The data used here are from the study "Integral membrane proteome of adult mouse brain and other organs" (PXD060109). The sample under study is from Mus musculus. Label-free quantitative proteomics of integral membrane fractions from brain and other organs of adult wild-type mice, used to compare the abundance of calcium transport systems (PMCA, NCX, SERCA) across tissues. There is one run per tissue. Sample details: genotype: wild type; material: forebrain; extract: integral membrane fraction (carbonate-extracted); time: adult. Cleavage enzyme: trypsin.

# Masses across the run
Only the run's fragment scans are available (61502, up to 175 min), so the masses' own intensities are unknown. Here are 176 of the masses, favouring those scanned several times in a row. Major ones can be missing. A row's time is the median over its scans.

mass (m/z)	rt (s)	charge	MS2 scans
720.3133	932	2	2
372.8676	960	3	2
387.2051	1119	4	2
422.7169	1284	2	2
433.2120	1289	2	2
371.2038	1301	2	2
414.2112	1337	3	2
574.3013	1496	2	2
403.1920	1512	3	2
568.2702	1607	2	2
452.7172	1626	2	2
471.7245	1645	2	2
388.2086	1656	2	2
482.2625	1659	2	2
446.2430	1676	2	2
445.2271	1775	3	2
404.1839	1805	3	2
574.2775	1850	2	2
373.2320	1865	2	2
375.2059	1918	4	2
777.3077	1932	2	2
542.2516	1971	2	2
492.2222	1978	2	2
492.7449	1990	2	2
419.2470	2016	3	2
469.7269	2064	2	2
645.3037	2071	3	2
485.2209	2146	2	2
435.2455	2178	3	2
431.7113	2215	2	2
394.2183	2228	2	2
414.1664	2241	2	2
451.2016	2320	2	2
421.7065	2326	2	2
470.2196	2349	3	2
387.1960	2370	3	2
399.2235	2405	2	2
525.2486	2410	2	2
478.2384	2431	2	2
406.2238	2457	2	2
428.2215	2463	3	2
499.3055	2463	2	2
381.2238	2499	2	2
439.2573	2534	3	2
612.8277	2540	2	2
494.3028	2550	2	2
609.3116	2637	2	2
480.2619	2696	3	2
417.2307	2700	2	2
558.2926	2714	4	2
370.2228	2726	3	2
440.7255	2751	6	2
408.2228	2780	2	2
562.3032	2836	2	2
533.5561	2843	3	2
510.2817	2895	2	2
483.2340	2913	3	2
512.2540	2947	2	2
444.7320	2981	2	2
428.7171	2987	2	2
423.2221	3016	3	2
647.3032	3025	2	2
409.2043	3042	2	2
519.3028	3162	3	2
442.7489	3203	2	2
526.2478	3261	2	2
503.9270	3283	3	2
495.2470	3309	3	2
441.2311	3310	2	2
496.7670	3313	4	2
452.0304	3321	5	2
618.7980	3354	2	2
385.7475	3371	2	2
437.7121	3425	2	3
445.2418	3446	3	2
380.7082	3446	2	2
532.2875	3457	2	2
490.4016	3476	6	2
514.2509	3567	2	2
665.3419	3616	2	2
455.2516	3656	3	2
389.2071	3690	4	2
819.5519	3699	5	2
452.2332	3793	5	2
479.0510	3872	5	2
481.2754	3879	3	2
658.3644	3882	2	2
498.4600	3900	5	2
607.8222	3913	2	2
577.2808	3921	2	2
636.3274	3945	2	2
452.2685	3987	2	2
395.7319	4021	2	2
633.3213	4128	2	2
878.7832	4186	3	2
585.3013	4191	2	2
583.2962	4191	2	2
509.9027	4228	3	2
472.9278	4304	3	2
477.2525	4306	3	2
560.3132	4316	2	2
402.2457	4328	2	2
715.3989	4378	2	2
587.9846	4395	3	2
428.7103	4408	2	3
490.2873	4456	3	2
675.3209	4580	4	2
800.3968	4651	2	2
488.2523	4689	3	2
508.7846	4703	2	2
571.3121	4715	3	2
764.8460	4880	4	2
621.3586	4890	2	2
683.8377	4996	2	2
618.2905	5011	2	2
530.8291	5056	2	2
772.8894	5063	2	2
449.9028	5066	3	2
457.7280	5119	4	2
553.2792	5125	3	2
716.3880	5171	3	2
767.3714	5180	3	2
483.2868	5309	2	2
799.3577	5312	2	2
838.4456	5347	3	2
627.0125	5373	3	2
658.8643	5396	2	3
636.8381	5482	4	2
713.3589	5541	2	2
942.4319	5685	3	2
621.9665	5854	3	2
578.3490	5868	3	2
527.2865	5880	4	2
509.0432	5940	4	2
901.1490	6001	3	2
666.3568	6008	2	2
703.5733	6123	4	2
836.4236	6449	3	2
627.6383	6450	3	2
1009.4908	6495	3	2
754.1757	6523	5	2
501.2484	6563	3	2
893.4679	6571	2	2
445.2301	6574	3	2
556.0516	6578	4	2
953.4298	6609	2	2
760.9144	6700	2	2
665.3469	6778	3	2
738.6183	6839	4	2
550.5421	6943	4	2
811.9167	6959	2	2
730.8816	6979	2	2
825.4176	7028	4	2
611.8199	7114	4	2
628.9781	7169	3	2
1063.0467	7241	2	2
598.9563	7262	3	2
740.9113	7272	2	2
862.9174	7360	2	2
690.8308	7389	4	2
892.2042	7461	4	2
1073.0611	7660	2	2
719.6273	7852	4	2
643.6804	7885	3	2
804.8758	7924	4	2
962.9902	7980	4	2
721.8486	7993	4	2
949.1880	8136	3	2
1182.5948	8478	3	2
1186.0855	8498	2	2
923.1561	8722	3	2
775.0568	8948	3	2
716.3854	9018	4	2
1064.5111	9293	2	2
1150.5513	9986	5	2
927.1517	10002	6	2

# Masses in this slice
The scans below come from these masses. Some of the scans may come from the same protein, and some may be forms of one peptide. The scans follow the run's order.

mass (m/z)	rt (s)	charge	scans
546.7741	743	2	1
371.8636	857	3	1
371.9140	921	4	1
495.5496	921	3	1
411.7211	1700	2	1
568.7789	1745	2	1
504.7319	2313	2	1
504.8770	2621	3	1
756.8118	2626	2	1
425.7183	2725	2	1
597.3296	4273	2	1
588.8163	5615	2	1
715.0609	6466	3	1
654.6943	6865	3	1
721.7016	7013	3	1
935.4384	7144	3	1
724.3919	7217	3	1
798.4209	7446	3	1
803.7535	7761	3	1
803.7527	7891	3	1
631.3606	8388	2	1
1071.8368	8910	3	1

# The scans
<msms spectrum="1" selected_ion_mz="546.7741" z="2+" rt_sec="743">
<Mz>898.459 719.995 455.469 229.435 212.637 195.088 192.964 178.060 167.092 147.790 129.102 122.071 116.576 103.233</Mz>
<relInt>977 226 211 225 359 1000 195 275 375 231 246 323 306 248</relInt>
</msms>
Match: GHPTVHSETK, 60% / another sequence or form, 40%
Matched peaks: y8 898.459; b2 195.088; y1-H2O 129.102; a2 167.092

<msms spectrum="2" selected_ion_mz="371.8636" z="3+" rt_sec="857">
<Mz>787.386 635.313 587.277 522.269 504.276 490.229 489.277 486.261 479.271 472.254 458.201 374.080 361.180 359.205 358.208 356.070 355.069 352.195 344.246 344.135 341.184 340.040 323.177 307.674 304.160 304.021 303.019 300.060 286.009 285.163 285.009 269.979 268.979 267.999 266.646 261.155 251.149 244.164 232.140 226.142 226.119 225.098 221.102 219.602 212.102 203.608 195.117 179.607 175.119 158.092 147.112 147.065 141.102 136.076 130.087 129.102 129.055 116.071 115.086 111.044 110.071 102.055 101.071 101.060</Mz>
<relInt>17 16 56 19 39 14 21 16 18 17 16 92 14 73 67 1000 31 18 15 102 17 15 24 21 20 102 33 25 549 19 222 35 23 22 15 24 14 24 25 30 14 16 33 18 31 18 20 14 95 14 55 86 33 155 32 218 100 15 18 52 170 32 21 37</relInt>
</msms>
Match: KH[+57.0215]GVYNPNK, 35% / another sequence or form, 65%
Matched peaks: y1 147.112; y2 261.155; y3 358.208; y3^2+ 179.607; y4 472.254; y5 635.313; b4 479.271; y1-H2O 129.102; y1-NH3 130.087; y3-NH3 341.184; Imm-H 110.071; Imm-Y 136.076

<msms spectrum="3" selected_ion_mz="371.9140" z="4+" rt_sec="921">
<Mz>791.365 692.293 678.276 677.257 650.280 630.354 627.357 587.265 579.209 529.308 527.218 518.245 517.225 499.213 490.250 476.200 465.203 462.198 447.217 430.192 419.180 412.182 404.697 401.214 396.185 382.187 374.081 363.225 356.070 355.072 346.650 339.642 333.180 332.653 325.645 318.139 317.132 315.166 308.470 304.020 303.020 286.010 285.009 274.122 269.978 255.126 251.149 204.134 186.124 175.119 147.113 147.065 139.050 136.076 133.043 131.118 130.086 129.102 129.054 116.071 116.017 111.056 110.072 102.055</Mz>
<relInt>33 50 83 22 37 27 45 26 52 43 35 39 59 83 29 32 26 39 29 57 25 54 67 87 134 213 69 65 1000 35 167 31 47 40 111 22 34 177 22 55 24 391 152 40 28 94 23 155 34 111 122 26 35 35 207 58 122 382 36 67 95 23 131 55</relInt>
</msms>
Match: IC[+57.0215]SHHGVC[+57.0215]SNEGK, 99%
Matched peaks: y1 147.113; y2 204.134; y3 333.180; y4 447.217; b2 274.122; b5^2+ 318.139; b6 692.293; b6^2+ 346.650; b7 791.365; b7^2+ 396.185; b8^2+ 476.200; y1-H2O 129.102; y1-NH3 130.086; y2-H2O 186.124; y3-H2O 315.166; y4-NH3 430.192; y5-NH3 517.225; y6-NH3 677.257; internal SHHG 419.180; Imm-E 102.055; Imm-H 110.072; Imm-C(cam) 133.043

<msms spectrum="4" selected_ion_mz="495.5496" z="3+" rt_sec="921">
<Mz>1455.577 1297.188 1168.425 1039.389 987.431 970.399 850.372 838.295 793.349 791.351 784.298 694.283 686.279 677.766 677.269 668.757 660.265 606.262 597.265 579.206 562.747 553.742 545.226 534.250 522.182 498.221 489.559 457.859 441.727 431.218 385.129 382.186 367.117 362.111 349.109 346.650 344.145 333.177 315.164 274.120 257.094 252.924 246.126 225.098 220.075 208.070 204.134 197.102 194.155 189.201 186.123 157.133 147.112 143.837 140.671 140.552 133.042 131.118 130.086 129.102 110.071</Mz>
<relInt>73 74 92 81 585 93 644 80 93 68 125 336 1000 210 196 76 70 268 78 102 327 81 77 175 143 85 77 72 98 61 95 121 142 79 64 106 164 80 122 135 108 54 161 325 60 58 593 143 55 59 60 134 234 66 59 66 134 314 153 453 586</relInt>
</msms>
The same neutral mass as scan 3, at another charge and at about the same time. Shared peaks include scan 3's b2, b6^2+, b7, y1, y2 and y3.
Match: IC[+57.0215]SHHGVC[+57.0215]SNEGK, 99%
Matched peaks: y1 147.112; y2 204.134; y3 333.177; y5 534.250; y6 694.283; y7 793.349; y8 850.372; y9 987.431; y10^2+ 562.747; y11^2+ 606.262; y12^2+ 686.279; b2 274.120; b6^2+ 346.650; b7 791.351; y1-H2O 129.102; y1-NH3 130.086; y2-H2O 186.123; y3-H2O 315.164; y9-NH3 970.399; y10-H2O^2+ 553.742; y11-H2O^2+ 597.265; y12-NH3^2+ 677.766; a2 246.126; internal SH-CO 197.102; internal SH 225.098; internal C[+57.0215]SN 362.111; internal C[+57.0215]SH-H2O 367.117; internal C[+57.0215]SH 385.129; Imm-H 110.071; Imm-C(cam) 133.042

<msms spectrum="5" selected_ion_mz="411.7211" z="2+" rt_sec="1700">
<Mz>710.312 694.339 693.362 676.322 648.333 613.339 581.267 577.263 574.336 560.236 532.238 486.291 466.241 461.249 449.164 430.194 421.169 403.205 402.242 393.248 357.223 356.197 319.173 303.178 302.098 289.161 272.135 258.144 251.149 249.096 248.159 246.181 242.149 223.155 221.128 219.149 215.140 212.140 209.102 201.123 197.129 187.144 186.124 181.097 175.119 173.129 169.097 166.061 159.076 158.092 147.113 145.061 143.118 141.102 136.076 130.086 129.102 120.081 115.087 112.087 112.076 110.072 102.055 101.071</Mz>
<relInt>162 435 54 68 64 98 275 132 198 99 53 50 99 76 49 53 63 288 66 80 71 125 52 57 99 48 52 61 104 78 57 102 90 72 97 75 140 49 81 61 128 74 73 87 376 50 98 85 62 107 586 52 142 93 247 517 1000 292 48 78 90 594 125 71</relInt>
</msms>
Match: KGEDFVK, 99%
Matched peaks: y1 147.113; y2 246.181; y3 393.248; y6 694.339; b2 186.124; b4 430.194; b5 577.263; b6 676.322; y1-H2O 129.102; y1-NH3 130.086; b2-NH3 169.097; b5-NH3 560.236; a6 648.333; precursor-NH3^2+ 403.205; internal GED 302.098; internal GEDF 449.164; Imm-E 102.055; Imm-F 120.081

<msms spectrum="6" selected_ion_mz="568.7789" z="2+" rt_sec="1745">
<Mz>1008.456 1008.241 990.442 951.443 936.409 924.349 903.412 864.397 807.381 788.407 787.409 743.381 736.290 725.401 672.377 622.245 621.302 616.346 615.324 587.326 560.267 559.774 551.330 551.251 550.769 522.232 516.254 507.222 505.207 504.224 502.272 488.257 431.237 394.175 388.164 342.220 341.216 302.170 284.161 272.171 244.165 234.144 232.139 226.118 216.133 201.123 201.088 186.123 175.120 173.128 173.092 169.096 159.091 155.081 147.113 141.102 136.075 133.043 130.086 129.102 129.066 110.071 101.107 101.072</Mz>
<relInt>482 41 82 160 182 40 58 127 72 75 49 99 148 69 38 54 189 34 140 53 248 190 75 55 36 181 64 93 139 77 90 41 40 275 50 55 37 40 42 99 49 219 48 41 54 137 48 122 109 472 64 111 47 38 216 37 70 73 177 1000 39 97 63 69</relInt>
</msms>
Match: KGSGWVQC[+57.0215]SK, 99%
Matched peaks: y1 147.113; y2 234.144; y3 394.175; y4 522.232; y5 621.302; y6 807.381; y7 864.397; y9 1008.456; b2 186.123; b5 516.254; b6 615.324; b7 743.381; b8 903.412; b9 990.442; y1-H2O 129.102; y1-NH3 130.086; y2-H2O 216.133; y4-H2O 504.224; y4-NH3 505.207; b2-NH3 169.096; a1 101.107; a5 488.257; a6 587.326; precursor-H2O^2+ 559.774; precursor-NH3^2+ 560.267; internal VQC[+57.0215] 388.164; Imm-Q 101.072; Imm-C(cam) 133.043; Imm-W 159.091

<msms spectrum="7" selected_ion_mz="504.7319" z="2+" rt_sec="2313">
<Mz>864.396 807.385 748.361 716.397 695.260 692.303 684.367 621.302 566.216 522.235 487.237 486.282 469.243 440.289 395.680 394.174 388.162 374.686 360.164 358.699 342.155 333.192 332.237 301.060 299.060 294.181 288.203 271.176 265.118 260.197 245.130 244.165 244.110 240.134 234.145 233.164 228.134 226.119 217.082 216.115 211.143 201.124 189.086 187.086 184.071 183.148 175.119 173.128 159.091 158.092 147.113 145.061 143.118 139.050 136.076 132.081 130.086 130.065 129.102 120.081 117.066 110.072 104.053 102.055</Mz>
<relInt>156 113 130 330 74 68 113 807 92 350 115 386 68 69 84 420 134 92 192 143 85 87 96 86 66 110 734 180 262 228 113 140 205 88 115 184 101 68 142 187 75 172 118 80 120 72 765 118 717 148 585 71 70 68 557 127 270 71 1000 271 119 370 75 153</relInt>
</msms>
Against scan 6, the neutral mass is about 128.09 Da lighter. Recurring here: that scan's y1, y2, y3, y4, y5, y6 and y7. Moved by the same mass: scan 6's b5 to 388.162 (b4 here), b6 to 487.237 (b5 here).
Match: GSGWVQC[+57.0215]SK, 99%
Matched peaks: y1 147.113; y2 234.145; y3 394.174; y4 522.235; y5 621.302; y6 807.385; y7 864.396; b2 145.061; b4 388.162; b5 487.237; y1-H2O 129.102; y1-NH3 130.086; y6-NH3^2+ 395.680; b3-H2O 184.071; a2 117.066; a4 360.164; Imm-W 159.091

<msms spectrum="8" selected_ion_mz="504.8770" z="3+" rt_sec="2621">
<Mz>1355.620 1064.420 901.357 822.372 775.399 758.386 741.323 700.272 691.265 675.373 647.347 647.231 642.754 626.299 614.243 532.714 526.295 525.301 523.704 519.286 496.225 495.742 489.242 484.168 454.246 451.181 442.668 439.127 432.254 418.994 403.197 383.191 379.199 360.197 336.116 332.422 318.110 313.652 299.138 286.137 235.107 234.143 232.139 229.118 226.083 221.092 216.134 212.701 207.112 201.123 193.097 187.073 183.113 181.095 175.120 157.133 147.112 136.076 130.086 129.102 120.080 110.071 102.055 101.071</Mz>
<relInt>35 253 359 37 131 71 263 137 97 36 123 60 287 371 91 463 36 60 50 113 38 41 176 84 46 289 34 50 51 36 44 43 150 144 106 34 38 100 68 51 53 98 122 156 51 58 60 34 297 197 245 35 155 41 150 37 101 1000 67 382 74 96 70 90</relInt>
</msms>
Match: LDGYYC[+57.0215]DHEQGR, 99%
Matched peaks: y1 175.120; y2 232.139; y3 360.197; y4 489.242; y5 626.299; y5^2+ 313.652; y6 741.323; y7 901.357; y7^2+ 451.181; y8 1064.420; y8^2+ 532.714; y9^2+ 614.243; y10^2+ 642.754; y11^2+ 700.272; b2 229.118; b3 286.137; y7-NH3^2+ 442.668; y8-H2O^2+ 523.704; y11-H2O^2+ 691.265; a2 201.123; internal GY-CO 193.097; internal GY 221.092; internal DGY 336.116; internal YC[+57.0215]D 439.127; Imm-Q 101.071; Imm-E 102.055; Imm-H 110.071; Imm-Y 136.076

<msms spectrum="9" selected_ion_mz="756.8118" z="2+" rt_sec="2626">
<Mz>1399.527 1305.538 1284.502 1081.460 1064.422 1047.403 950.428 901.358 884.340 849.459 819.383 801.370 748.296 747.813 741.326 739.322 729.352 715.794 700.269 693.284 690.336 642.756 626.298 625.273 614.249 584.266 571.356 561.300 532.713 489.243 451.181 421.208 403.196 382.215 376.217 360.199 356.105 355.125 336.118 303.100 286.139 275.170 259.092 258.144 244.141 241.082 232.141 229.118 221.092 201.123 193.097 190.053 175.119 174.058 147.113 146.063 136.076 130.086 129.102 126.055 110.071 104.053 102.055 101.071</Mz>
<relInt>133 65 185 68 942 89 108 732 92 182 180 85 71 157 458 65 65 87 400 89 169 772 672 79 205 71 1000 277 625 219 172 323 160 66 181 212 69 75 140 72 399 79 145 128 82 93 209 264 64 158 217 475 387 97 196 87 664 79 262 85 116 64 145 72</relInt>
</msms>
Same neutral mass as scan 8, in a different charge state and at about the same time. The peaks in common include scan 8's y6, y7, y7^2+, y8, y8^2+, y9^2+, y10^2+ and y11^2+.
Match: LDGYYC[+57.0215]DHEQGR, 99%
Matched peaks: y1 175.119; y2 232.141; y3 360.199; y4 489.243; y5 626.298; y6 741.326; y7 901.358; y7^2+ 451.181; y8 1064.422; y8^2+ 532.713; y9^2+ 614.249; y10 1284.502; y10^2+ 642.756; y11 1399.527; y11^2+ 700.269; b2 229.118; b3 286.139; y8-NH3 1047.403; a2 201.123; a3 258.144; precursor-H2O^2+ 747.813; precursor-NH3^2+ 748.296; internal GY-CO 193.097; internal GY 221.092; internal DGY 336.118; Imm-Q 101.071; Imm-E 102.055; Imm-H 110.071; Imm-Y 136.076

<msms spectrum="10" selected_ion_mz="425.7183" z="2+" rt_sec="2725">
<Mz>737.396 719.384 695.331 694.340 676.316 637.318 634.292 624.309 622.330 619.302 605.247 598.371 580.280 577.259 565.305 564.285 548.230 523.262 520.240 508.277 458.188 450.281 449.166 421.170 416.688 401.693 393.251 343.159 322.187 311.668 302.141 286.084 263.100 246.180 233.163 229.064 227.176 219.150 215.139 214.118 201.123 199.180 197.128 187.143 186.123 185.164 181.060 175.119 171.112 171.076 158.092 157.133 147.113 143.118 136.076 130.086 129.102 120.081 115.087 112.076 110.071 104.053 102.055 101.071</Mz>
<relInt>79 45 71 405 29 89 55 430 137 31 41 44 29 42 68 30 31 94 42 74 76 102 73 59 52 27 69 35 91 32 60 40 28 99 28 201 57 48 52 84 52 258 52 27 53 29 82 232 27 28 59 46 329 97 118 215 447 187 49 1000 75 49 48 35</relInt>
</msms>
Relative to scan 5, the neutral mass is about 27.99 Da heavier. Shared peaks include that scan's y1, y2, y3 and y6. Moved by the same mass: scan 5's b2 to 214.118, b4 to 458.188.
Match: K[+27.9949]GEDFVK, 60% / [+27.9949]-KGEDFVK, 30%
Localization is not certain.
Matched peaks, assuming the first: y1 147.113; y2 246.180; y3 393.251; y4 508.277; y5 637.318; y6 694.340; b2 214.118; b3 343.159; b4 458.188; y1-NH3 130.086; y5-H2O 619.302; a1 129.102; a2 186.123; internal GEDF 449.166; Imm-E 102.055; Imm-F 120.081

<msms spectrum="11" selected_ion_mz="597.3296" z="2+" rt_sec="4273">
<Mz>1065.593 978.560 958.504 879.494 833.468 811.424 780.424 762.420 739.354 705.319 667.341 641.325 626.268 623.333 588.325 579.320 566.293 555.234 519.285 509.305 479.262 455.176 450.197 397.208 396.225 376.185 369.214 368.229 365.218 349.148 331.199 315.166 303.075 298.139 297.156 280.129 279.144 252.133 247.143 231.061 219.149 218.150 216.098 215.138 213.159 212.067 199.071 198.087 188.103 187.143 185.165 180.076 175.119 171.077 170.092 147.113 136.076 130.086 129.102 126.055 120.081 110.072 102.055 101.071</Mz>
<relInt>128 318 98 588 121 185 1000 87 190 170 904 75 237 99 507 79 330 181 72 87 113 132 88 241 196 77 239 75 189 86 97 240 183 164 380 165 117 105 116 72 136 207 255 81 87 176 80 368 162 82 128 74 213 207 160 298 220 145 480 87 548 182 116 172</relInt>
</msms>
Match: QSVVLTSNFAK, 99%
Matched peaks: y1 147.113; y2 218.150; y3 365.218; y4 479.262; y5 566.293; y6 667.341; y7 780.424; y8 879.494; y9 978.560; y10 1065.593; b2 216.098; b3 315.166; y1-H2O 129.102; y1-NH3 130.086; y7-H2O 762.420; b2-H2O 198.087; b2-NH3 199.071; b3-H2O 297.156; b3-NH3 298.139; b4-H2O 396.225; b4-NH3 397.208; b5-H2O 509.305; b8-H2O 811.424; b9-H2O 958.504; a1 101.071; a2 188.103; precursor-H2O^2+ 588.325; internal VL-CO 185.165; internal LT-CO 187.143; internal VL 213.159; internal LT 215.138; internal SNF 349.148; internal TSNF 450.197; Imm-F 120.081

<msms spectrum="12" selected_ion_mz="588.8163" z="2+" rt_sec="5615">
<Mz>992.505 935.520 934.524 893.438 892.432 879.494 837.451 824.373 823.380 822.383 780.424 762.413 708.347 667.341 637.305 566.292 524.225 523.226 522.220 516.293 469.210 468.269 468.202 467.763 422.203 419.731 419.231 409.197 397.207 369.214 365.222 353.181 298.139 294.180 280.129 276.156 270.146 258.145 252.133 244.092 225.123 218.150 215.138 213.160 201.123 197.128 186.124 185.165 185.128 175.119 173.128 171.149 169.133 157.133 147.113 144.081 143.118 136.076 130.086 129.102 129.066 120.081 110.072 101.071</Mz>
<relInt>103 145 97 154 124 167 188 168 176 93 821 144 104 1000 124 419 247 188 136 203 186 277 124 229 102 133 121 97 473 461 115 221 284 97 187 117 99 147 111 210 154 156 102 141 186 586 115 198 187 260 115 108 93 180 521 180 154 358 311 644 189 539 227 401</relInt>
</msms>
Compared with scan 11, this peptide measures about 17.03 Da lighter. Shared peaks include scan 11's y1, y2, y3, y5, y6, y7 and y8. Shifted by that mass: scan 11's b3 to 298.139.
Match: [-17.0265]-QSVVLTSNFAK, 99%
Matched peaks: y1 147.113; y2 218.150; y3 365.222; y5 566.292; y6 667.341; y7 780.424; y8 879.494; b3 298.139; b4 397.207; y1-H2O 129.102; y1-NH3 130.086; y2-NH3 201.123; y7-H2O 762.413; b3-H2O 280.129; a3 270.146; a4 369.214; Imm-Q 101.071; Imm-F 120.081

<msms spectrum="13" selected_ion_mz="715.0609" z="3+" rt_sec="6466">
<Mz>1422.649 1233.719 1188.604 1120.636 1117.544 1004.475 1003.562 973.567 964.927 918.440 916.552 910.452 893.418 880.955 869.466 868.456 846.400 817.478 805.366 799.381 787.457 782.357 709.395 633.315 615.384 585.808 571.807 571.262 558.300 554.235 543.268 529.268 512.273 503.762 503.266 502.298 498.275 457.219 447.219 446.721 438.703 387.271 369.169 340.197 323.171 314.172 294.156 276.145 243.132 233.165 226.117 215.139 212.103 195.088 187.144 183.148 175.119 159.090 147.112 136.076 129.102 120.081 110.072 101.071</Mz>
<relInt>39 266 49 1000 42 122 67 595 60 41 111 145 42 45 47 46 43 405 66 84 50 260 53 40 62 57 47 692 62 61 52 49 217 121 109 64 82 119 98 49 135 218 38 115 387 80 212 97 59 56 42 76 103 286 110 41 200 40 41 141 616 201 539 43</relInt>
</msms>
Match: HGVYNPNKIFGVTTLDIVR, 99%
Matched peaks: y1 175.119; y3 387.271; y4 502.298; y5 615.384; y7 817.478; y8 916.552; y9 973.567; y10 1120.636; y11 1233.719; y18^2+ 1003.562; b2 195.088; b3 294.156; b4 457.219; b5 571.262; b7 782.357; b8 910.452; b9^2+ 512.273; b10^2+ 585.808; b3-H2O 276.145; b5-NH3 554.235; b8-NH3 893.418; b8-H2O^2+ 446.721; b8-NH3^2+ 447.219; b9-H2O^2+ 503.266; b9-NH3^2+ 503.762; a5 543.268; internal TL-CO 187.144; internal NP 212.103; internal TL 215.139; internal PNK 340.197; Imm-H 110.072; Imm-F 120.081; Imm-Y 136.076

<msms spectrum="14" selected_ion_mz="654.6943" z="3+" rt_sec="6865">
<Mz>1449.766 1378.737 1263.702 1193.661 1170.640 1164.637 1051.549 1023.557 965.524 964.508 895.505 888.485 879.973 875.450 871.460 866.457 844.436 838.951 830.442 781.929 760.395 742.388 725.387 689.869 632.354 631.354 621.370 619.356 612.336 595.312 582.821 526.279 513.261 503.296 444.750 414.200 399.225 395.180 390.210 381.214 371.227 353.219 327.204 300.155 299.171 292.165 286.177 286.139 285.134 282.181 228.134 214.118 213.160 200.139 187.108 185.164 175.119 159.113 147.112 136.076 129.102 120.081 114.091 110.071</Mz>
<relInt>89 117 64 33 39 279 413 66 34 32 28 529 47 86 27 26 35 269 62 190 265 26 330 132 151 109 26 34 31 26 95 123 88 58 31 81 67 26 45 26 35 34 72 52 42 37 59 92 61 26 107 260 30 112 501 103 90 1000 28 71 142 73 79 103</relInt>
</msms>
Match: SVVNLADVIYKEQLNTR, 99%
Matched peaks: y1 175.119; y3 390.210; y4 503.296; y5 631.354; y6 760.395; y7 888.485; y7^2+ 444.750; y8 1051.549; y8^2+ 526.279; y9 1164.637; y9^2+ 582.821; y10 1263.702; y10^2+ 632.354; y11 1378.737; y11^2+ 689.869; y12 1449.766; y12^2+ 725.387; y13^2+ 781.929; y14^2+ 838.951; b2 187.108; b3 286.177; y6-H2O 742.388; y7-NH3 871.460; y14-NH3^2+ 830.442; y15-NH3^2+ 879.973; a2 159.113; internal VI-CO 185.164; internal NL-CO 200.139; internal VI 213.160; internal VN 214.118; internal NL 228.134; internal ADV 286.139; internal YK 292.165; internal NLA 299.171; internal LAD 300.155; internal VNL 327.204; internal LADV 399.225; internal NLAD 414.200; Imm-Y 136.076

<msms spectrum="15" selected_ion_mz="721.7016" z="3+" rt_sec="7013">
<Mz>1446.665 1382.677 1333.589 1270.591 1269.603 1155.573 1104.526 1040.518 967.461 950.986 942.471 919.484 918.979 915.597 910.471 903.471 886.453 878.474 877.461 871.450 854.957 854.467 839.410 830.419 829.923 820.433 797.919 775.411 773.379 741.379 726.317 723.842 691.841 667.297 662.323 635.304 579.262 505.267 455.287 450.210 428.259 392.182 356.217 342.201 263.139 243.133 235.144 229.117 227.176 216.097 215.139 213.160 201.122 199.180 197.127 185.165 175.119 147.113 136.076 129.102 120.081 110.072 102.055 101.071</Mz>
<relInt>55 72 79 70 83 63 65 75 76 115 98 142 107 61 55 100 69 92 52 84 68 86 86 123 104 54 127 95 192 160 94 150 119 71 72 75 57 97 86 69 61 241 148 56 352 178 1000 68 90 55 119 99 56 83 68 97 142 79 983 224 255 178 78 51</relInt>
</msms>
Match: YVELIVINDHQLFEQM[+15.9949]R, 99%
Matched peaks: y1 175.119; y3 450.210; y4 579.262; y5 726.317; y6 839.410; y7 967.461; y8 1104.526; y10 1333.589; y10^2+ 667.297; y11 1446.665; y11^2+ 723.842; y12^2+ 773.379; y13^2+ 829.923; y14^2+ 886.453; y15^2+ 950.986; b2 263.139; b3 392.182; b4 505.267; y5-CH4SO 662.323; y6-CH4SO 775.411; y7-CH4SO 903.471; y10-CH4SO 1269.603; y10-CH4SO^2+ 635.304; y11-CH4SO 1382.677; y11-CH4SO^2+ 691.841; y12-CH4SO^2+ 741.379; y13-CH4SO^2+ 797.919; y14-CH4SO^2+ 854.467; y14-H2O^2+ 877.461; y15-CH4SO^2+ 918.979; y15-NH3^2+ 942.471; a2 235.144; internal IV-CO 185.165; internal LI-CO 199.180; internal VE-CO 201.122; internal IV 213.160; internal EL-CO 215.139; internal LI 227.176; internal VE 229.117; internal EL 243.133; internal VEL 342.201; internal ELI 356.217; internal VELI 455.287; Imm-Q 101.071; Imm-E 102.055; Imm-H 110.072; Imm-F 120.081; Imm-Y 136.076; y13^2+ 13C 830.419; y15-CH4SO^2+ 13C 919.484

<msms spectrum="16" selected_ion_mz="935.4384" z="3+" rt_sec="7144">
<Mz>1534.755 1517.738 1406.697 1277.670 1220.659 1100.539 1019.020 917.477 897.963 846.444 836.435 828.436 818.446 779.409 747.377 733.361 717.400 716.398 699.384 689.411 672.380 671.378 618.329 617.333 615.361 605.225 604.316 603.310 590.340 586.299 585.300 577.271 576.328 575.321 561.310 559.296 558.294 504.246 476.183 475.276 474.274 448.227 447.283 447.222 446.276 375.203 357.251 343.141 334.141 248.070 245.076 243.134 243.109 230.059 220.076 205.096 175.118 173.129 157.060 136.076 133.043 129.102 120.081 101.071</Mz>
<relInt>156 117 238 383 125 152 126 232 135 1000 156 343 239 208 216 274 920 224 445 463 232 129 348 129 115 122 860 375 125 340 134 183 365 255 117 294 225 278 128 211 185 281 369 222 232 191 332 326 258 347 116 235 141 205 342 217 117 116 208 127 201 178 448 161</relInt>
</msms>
Match: C[+57.0215]SIDEYNQFLQEGGGSC[+57.0215]LFNKPLK, 90%
Matched peaks: y3 357.251; y11 1220.659; y12 1277.670; y13 1406.697; y14 1534.755; y16^2+ 897.963; y18^2+ 1019.020; y19^2+ 1100.539; b2 248.070; b4 476.183; b5 605.225; y1-H2O 129.102; y14-NH3 1517.738; b2-H2O 230.059; b3-H2O 343.141; a1 133.043; a2 220.076; internal LFN 375.203; Imm-Q 101.071; Imm-F 120.081; Imm-Y 136.076

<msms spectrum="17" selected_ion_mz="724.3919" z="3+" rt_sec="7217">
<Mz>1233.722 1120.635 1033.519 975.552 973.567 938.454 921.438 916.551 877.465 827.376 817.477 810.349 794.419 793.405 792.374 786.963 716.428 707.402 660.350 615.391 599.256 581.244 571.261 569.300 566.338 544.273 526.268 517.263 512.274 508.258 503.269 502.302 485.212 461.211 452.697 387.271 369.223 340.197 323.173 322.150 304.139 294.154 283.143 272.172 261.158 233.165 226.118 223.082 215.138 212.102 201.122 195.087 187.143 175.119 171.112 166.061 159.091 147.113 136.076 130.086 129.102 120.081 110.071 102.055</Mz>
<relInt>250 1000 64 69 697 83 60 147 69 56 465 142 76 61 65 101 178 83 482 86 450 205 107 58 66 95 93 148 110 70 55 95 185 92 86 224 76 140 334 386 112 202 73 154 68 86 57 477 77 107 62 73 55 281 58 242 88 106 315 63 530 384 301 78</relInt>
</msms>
Compared with scan 13, this peptide measures about 27.99 Da heavier. Shared peaks include that scan's y1, y3, y4, y7, y8, y9, y10 and y11. Moved by the same mass: scan 13's b2 to 223.082, b3 to 322.150, b4 to 485.212, b5 to 599.256, b7 to 810.349.
Match: [+27.9949]-HGVYNPNKIFGVTTLDIVR, 90%
Matched peaks: y1 175.119; y3 387.271; y4 502.302; y6 716.428; y7 817.477; y8 916.551; y9 973.567; y10 1120.635; y11 1233.722; y14^2+ 786.963; b1 166.061; b2 223.082; b3 322.150; b4 485.212; b5 599.256; b7 810.349; b8 938.454; b9^2+ 526.268; b3-H2O 304.139; b5-H2O 581.244; b8-NH3^2+ 461.211; b9-H2O 1033.519; b9-H2O^2+ 517.263; a2 195.087; a3 294.154; a5 571.261; internal TL-CO 187.143; internal VT 201.122; internal NP 212.102; internal TL 215.138; internal IF-CO 233.165; internal IF 261.158; internal PNK 340.197; Imm-H 110.071; Imm-F 120.081; Imm-Y 136.076

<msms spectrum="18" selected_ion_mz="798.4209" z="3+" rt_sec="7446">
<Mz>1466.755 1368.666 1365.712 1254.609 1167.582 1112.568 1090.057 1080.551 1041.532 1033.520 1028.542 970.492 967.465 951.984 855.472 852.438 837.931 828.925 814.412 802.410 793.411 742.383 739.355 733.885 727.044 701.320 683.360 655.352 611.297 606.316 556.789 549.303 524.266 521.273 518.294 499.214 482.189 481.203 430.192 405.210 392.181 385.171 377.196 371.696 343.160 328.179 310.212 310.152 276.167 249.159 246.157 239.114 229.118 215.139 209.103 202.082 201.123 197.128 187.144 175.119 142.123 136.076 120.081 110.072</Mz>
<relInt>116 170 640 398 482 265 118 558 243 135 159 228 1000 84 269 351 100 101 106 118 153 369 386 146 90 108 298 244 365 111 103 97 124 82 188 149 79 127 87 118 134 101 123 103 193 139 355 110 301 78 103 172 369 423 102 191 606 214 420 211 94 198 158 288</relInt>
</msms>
Match: LTLYDIAHTPGVAADLSHIETR, 99%
Matched peaks: y1 175.119; y2 276.167; y3 405.210; y4 518.294; y5 655.352; y5^2+ 328.179; y6 742.383; y6^2+ 371.696; y7 855.472; y8 970.492; y9 1041.532; y9^2+ 521.273; y10 1112.568; y10^2+ 556.789; y13 1365.712; y13^2+ 683.360; y14 1466.755; y14^2+ 733.885; y15^2+ 802.410; y16^2+ 837.931; y18^2+ 951.984; y19^2+ 1033.520; y20^2+ 1090.057; y20^3+ 727.044; b2 215.139; b5 606.316; b9 1028.542; y15-H2O^2+ 793.411; y16-H2O^2+ 828.925; b2-H2O 197.128; b3-H2O 310.212; a2 187.144; internal LS 201.123; internal AH 209.103; internal DI 229.118; internal HT 239.114; internal AHT 310.152; internal LYD 392.181; Imm-H 110.072; Imm-Y 136.076

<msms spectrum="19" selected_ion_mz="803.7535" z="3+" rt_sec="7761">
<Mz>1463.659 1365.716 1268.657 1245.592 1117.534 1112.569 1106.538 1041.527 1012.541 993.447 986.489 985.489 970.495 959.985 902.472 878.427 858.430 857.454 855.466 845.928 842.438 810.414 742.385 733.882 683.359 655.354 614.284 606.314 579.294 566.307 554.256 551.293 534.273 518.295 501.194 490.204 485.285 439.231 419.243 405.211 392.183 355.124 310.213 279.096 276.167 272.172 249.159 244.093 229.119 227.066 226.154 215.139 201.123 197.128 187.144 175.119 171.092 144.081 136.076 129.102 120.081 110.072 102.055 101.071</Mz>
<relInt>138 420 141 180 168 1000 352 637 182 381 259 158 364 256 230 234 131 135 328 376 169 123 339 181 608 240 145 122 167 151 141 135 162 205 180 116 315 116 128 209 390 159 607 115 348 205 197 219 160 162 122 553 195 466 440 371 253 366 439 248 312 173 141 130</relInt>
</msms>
Relative to scan 18, this peptide measures about 16.00 Da heavier. The peaks in common include that scan's y6, y7, y8, y9, y10, y13, y13^2+ and y14^2+. Moved by the same mass, divided by the ion's charge: that scan's y15^2+ to 810.414, y16^2+ to 845.928, y18^2+ to 959.985.
Match: LTLYDIAH[+15.9949]TPGVAADLSHIETR, 90%
Matched peaks: y1 175.119; y2 276.167; y3 405.211; y4 518.295; y5 655.354; y6 742.385; y7 855.466; y8 970.495; y9 1041.527; y10 1112.569; y12 1268.657; y13 1365.716; y13^2+ 683.359; y14^2+ 733.882; y15^2+ 810.414; y16^2+ 845.928; y17^2+ 902.472; y18^2+ 959.985; b2 215.139; b5 606.314; b2-H2O 197.128; b3-H2O 310.213; a2 187.144; internal LS 201.123; internal DI 229.119; internal YD 279.096; internal LYD 392.183; internal IAH[+15.9949]T 439.231; Imm-E 102.055; Imm-H 110.072; Imm-Y 136.076

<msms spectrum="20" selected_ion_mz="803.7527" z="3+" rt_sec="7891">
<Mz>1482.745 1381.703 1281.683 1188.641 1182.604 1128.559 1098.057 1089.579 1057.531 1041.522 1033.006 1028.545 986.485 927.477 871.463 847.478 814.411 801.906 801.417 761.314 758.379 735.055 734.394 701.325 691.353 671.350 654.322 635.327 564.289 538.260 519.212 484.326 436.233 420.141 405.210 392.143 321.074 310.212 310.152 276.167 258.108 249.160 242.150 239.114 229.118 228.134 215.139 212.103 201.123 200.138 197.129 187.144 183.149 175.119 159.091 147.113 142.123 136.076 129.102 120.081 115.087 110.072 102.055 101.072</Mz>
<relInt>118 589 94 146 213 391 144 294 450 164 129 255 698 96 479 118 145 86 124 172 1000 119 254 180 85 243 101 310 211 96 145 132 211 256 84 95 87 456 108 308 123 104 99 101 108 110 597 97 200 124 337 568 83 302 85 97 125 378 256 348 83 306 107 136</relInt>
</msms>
The same precursor as scan 19, but 2 min later. A modification may sit on another residue here, which would move the fragments between the two sites. Recurring here: that scan's b2, y1, y2 and y3.
Match: LTLYDIAHTPGVAADLSH[+15.9949]IETR, 75% / another sequence or form, 25%
Matched peaks: y1 175.119; y2 276.167; y3 405.210; y5 671.350; y6 758.379; y7 871.463; y7^2+ 436.233; y8 986.485; y9 1057.531; y10 1128.559; y13 1381.703; y13^2+ 691.353; y14 1482.745; y19^2+ 1041.522; y20^2+ 1098.057; b2 215.139; b8 927.477; b9 1028.545; b11 1182.604; b12 1281.683; y5-NH3 654.322; y15-H2O^2+ 801.417; y15-NH3^2+ 801.906; y19-NH3^2+ 1033.006; b2-H2O 197.129; b3-H2O 310.212; a2 187.144; internal LS 201.123; internal GVA 228.134; internal DI 229.118; internal HT 239.114; internal VAA 242.150; internal AAD 258.108; internal AHT 310.152; Imm-E 102.055; Imm-H 110.072; Imm-Y 136.076

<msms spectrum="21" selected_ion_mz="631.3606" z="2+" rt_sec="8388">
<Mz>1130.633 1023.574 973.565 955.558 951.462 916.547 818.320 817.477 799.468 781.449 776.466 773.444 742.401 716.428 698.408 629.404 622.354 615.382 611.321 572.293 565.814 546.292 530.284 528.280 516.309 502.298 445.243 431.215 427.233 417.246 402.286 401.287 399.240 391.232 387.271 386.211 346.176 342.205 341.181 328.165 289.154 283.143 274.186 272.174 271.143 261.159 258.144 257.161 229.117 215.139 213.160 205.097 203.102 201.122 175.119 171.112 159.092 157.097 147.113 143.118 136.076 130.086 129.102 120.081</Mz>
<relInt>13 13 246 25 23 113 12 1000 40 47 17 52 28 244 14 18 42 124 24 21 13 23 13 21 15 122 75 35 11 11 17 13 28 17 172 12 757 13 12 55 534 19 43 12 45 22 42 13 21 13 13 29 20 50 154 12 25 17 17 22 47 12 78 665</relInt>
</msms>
Relative to scan 17, the neutral mass is about 909.45 Da lighter. Recurring here: scan 17's y1, y3, y4, y6, y7, y8 and y9.
Match: [+27.9949]-IFGVTTLDIVR, 75% / another sequence or form, 25%
Matched peaks: y1 175.119; y2 274.186; y3 387.271; y4 502.298; y5 615.382; y6 716.428; y7 817.477; y8 916.547; y9 973.565; b2 289.154; b3 346.176; b4 445.243; b5 546.292; y2-NH3 257.161; y7-H2O 799.468; y9-H2O 955.558; b2-H2O 271.143; b3-H2O 328.165; b4-H2O 427.233; b5-H2O 528.280; a2 261.159; a4 417.246; precursor-H2O^2+ 622.354; internal GV-CO 129.102; internal GV 157.097; internal VT 201.122; internal TT 203.102; internal FG 205.097; internal IV 213.160; internal TL 215.139; internal LD 229.117; internal GVT 258.144; internal LDI 342.205; internal TTLD 431.215; Imm-F 120.081

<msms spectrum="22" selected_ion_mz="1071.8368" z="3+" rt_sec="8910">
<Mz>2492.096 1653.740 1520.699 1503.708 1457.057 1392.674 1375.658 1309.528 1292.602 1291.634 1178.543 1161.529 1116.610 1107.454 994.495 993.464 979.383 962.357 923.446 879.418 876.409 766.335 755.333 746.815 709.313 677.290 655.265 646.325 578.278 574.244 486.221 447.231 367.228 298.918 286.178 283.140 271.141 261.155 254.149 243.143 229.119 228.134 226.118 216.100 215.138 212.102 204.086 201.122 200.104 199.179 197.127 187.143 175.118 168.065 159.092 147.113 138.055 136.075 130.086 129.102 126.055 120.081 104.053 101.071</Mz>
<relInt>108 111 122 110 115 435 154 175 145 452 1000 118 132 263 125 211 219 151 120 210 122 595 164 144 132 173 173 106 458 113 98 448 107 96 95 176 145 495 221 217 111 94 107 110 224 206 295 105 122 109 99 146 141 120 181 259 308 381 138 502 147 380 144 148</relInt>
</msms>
Match: GGGVNEYGNMGAMAVTLAQTLGQNLGMMWNK, 99%
Matched peaks: y1 147.113; y2 261.155; y3 447.231; y4 578.278; y5 709.313; y6 766.335; y7 879.418; y8 993.464; y10 1178.543; y11 1291.634; y11^2+ 646.325; y12 1392.674; b4 271.141; b7 677.290; b10 979.383; b12 1107.454; b14 1309.528; y1-H2O 129.102; y1-NH3 130.086; y2-H2O 243.143; y10-NH3 1161.529; y12-NH3 1375.658; y13-NH3 1503.708; b10-NH3 962.357; internal TL-CO 187.143; internal TL-H2O 197.127; internal AQ 200.104; internal VT 201.122; internal TL 215.138; internal NL 228.134; internal TLA 286.178; Imm-Q 101.071; Imm-M 104.053; Imm-Y 136.075; Imm-W 159.092

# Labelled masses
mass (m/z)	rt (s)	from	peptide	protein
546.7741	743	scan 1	GHPTVHSETK (uncertain)	Adam11, if the peptide is right
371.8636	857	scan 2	KH[+57.0215]GVYNPNK (only a guess)	Mdh2, if the peptide is right
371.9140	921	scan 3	IC[+57.0215]SHHGVC[+57.0215]SNEGK	Adam11
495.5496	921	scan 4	IC[+57.0215]SHHGVC[+57.0215]SNEGK	Adam11
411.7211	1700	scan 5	KGEDFVK	Mdh2
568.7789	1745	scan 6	KGSGWVQC[+57.0215]SK	Adam11
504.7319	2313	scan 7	GSGWVQC[+57.0215]SK	Adam11
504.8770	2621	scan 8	LDGYYC[+57.0215]DHEQGR	Adam11
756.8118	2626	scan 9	LDGYYC[+57.0215]DHEQGR	Adam11
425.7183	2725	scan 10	K[+27.9949]GEDFVK (site uncertain)	Mdh2
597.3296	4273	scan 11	QSVVLTSNFAK	Adam11
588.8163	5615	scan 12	[-17.0265]-QSVVLTSNFAK	Adam11
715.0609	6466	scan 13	HGVYNPNKIFGVTTLDIVR	Mdh2
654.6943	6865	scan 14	SVVNLADVIYKEQLNTR	Adam11
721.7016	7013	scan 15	YVELIVINDHQLFEQM[+15.9949]R	Adam11
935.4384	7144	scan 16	C[+57.0215]SIDEYNQFLQEGGGSC[+57.0215]LFNKPLK	Adam11
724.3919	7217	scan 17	[+27.9949]-HGVYNPNKIFGVTTLDIVR	Mdh2
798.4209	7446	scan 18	LTLYDIAHTPGVAADLSHIETR	Mdh2
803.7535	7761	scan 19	LTLYDIAH[+15.9949]TPGVAADLSHIETR	Mdh2
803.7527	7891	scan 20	LTLYDIAHTPGVAADLSH[+15.9949]IETR (uncertain)	Mdh2, if the peptide is right
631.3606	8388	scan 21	[+27.9949]-IFGVTTLDIVR (uncertain)	Mdh2, if the peptide is right
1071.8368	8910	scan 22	GGGVNEYGNMGAMAVTLAQTLGQNLGMMWNK	Adam11

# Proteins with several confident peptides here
- Scans 3, 4, 6, 7, 8, 9, 11, 12, 14, 15, 16 and 22: 9 peptides of Disintegrin and metalloproteinase domain-containing protein 11 (Adam11, Q9R1V4). These scans cover residues 244-288, 358-388, 421-444, 534-545, 588-597 and 689-701 of its 773 residues. Scan 1 may belong here too.
- Scans 5, 10, 13, 17, 18 and 19: 3 peptides of Malate dehydrogenase, mitochondrial (Mdh2, P08249). These scans cover residues 53-74, 158-176 and 329-335 of its 338 residues. Scans 2, 20 and 21 may belong here too.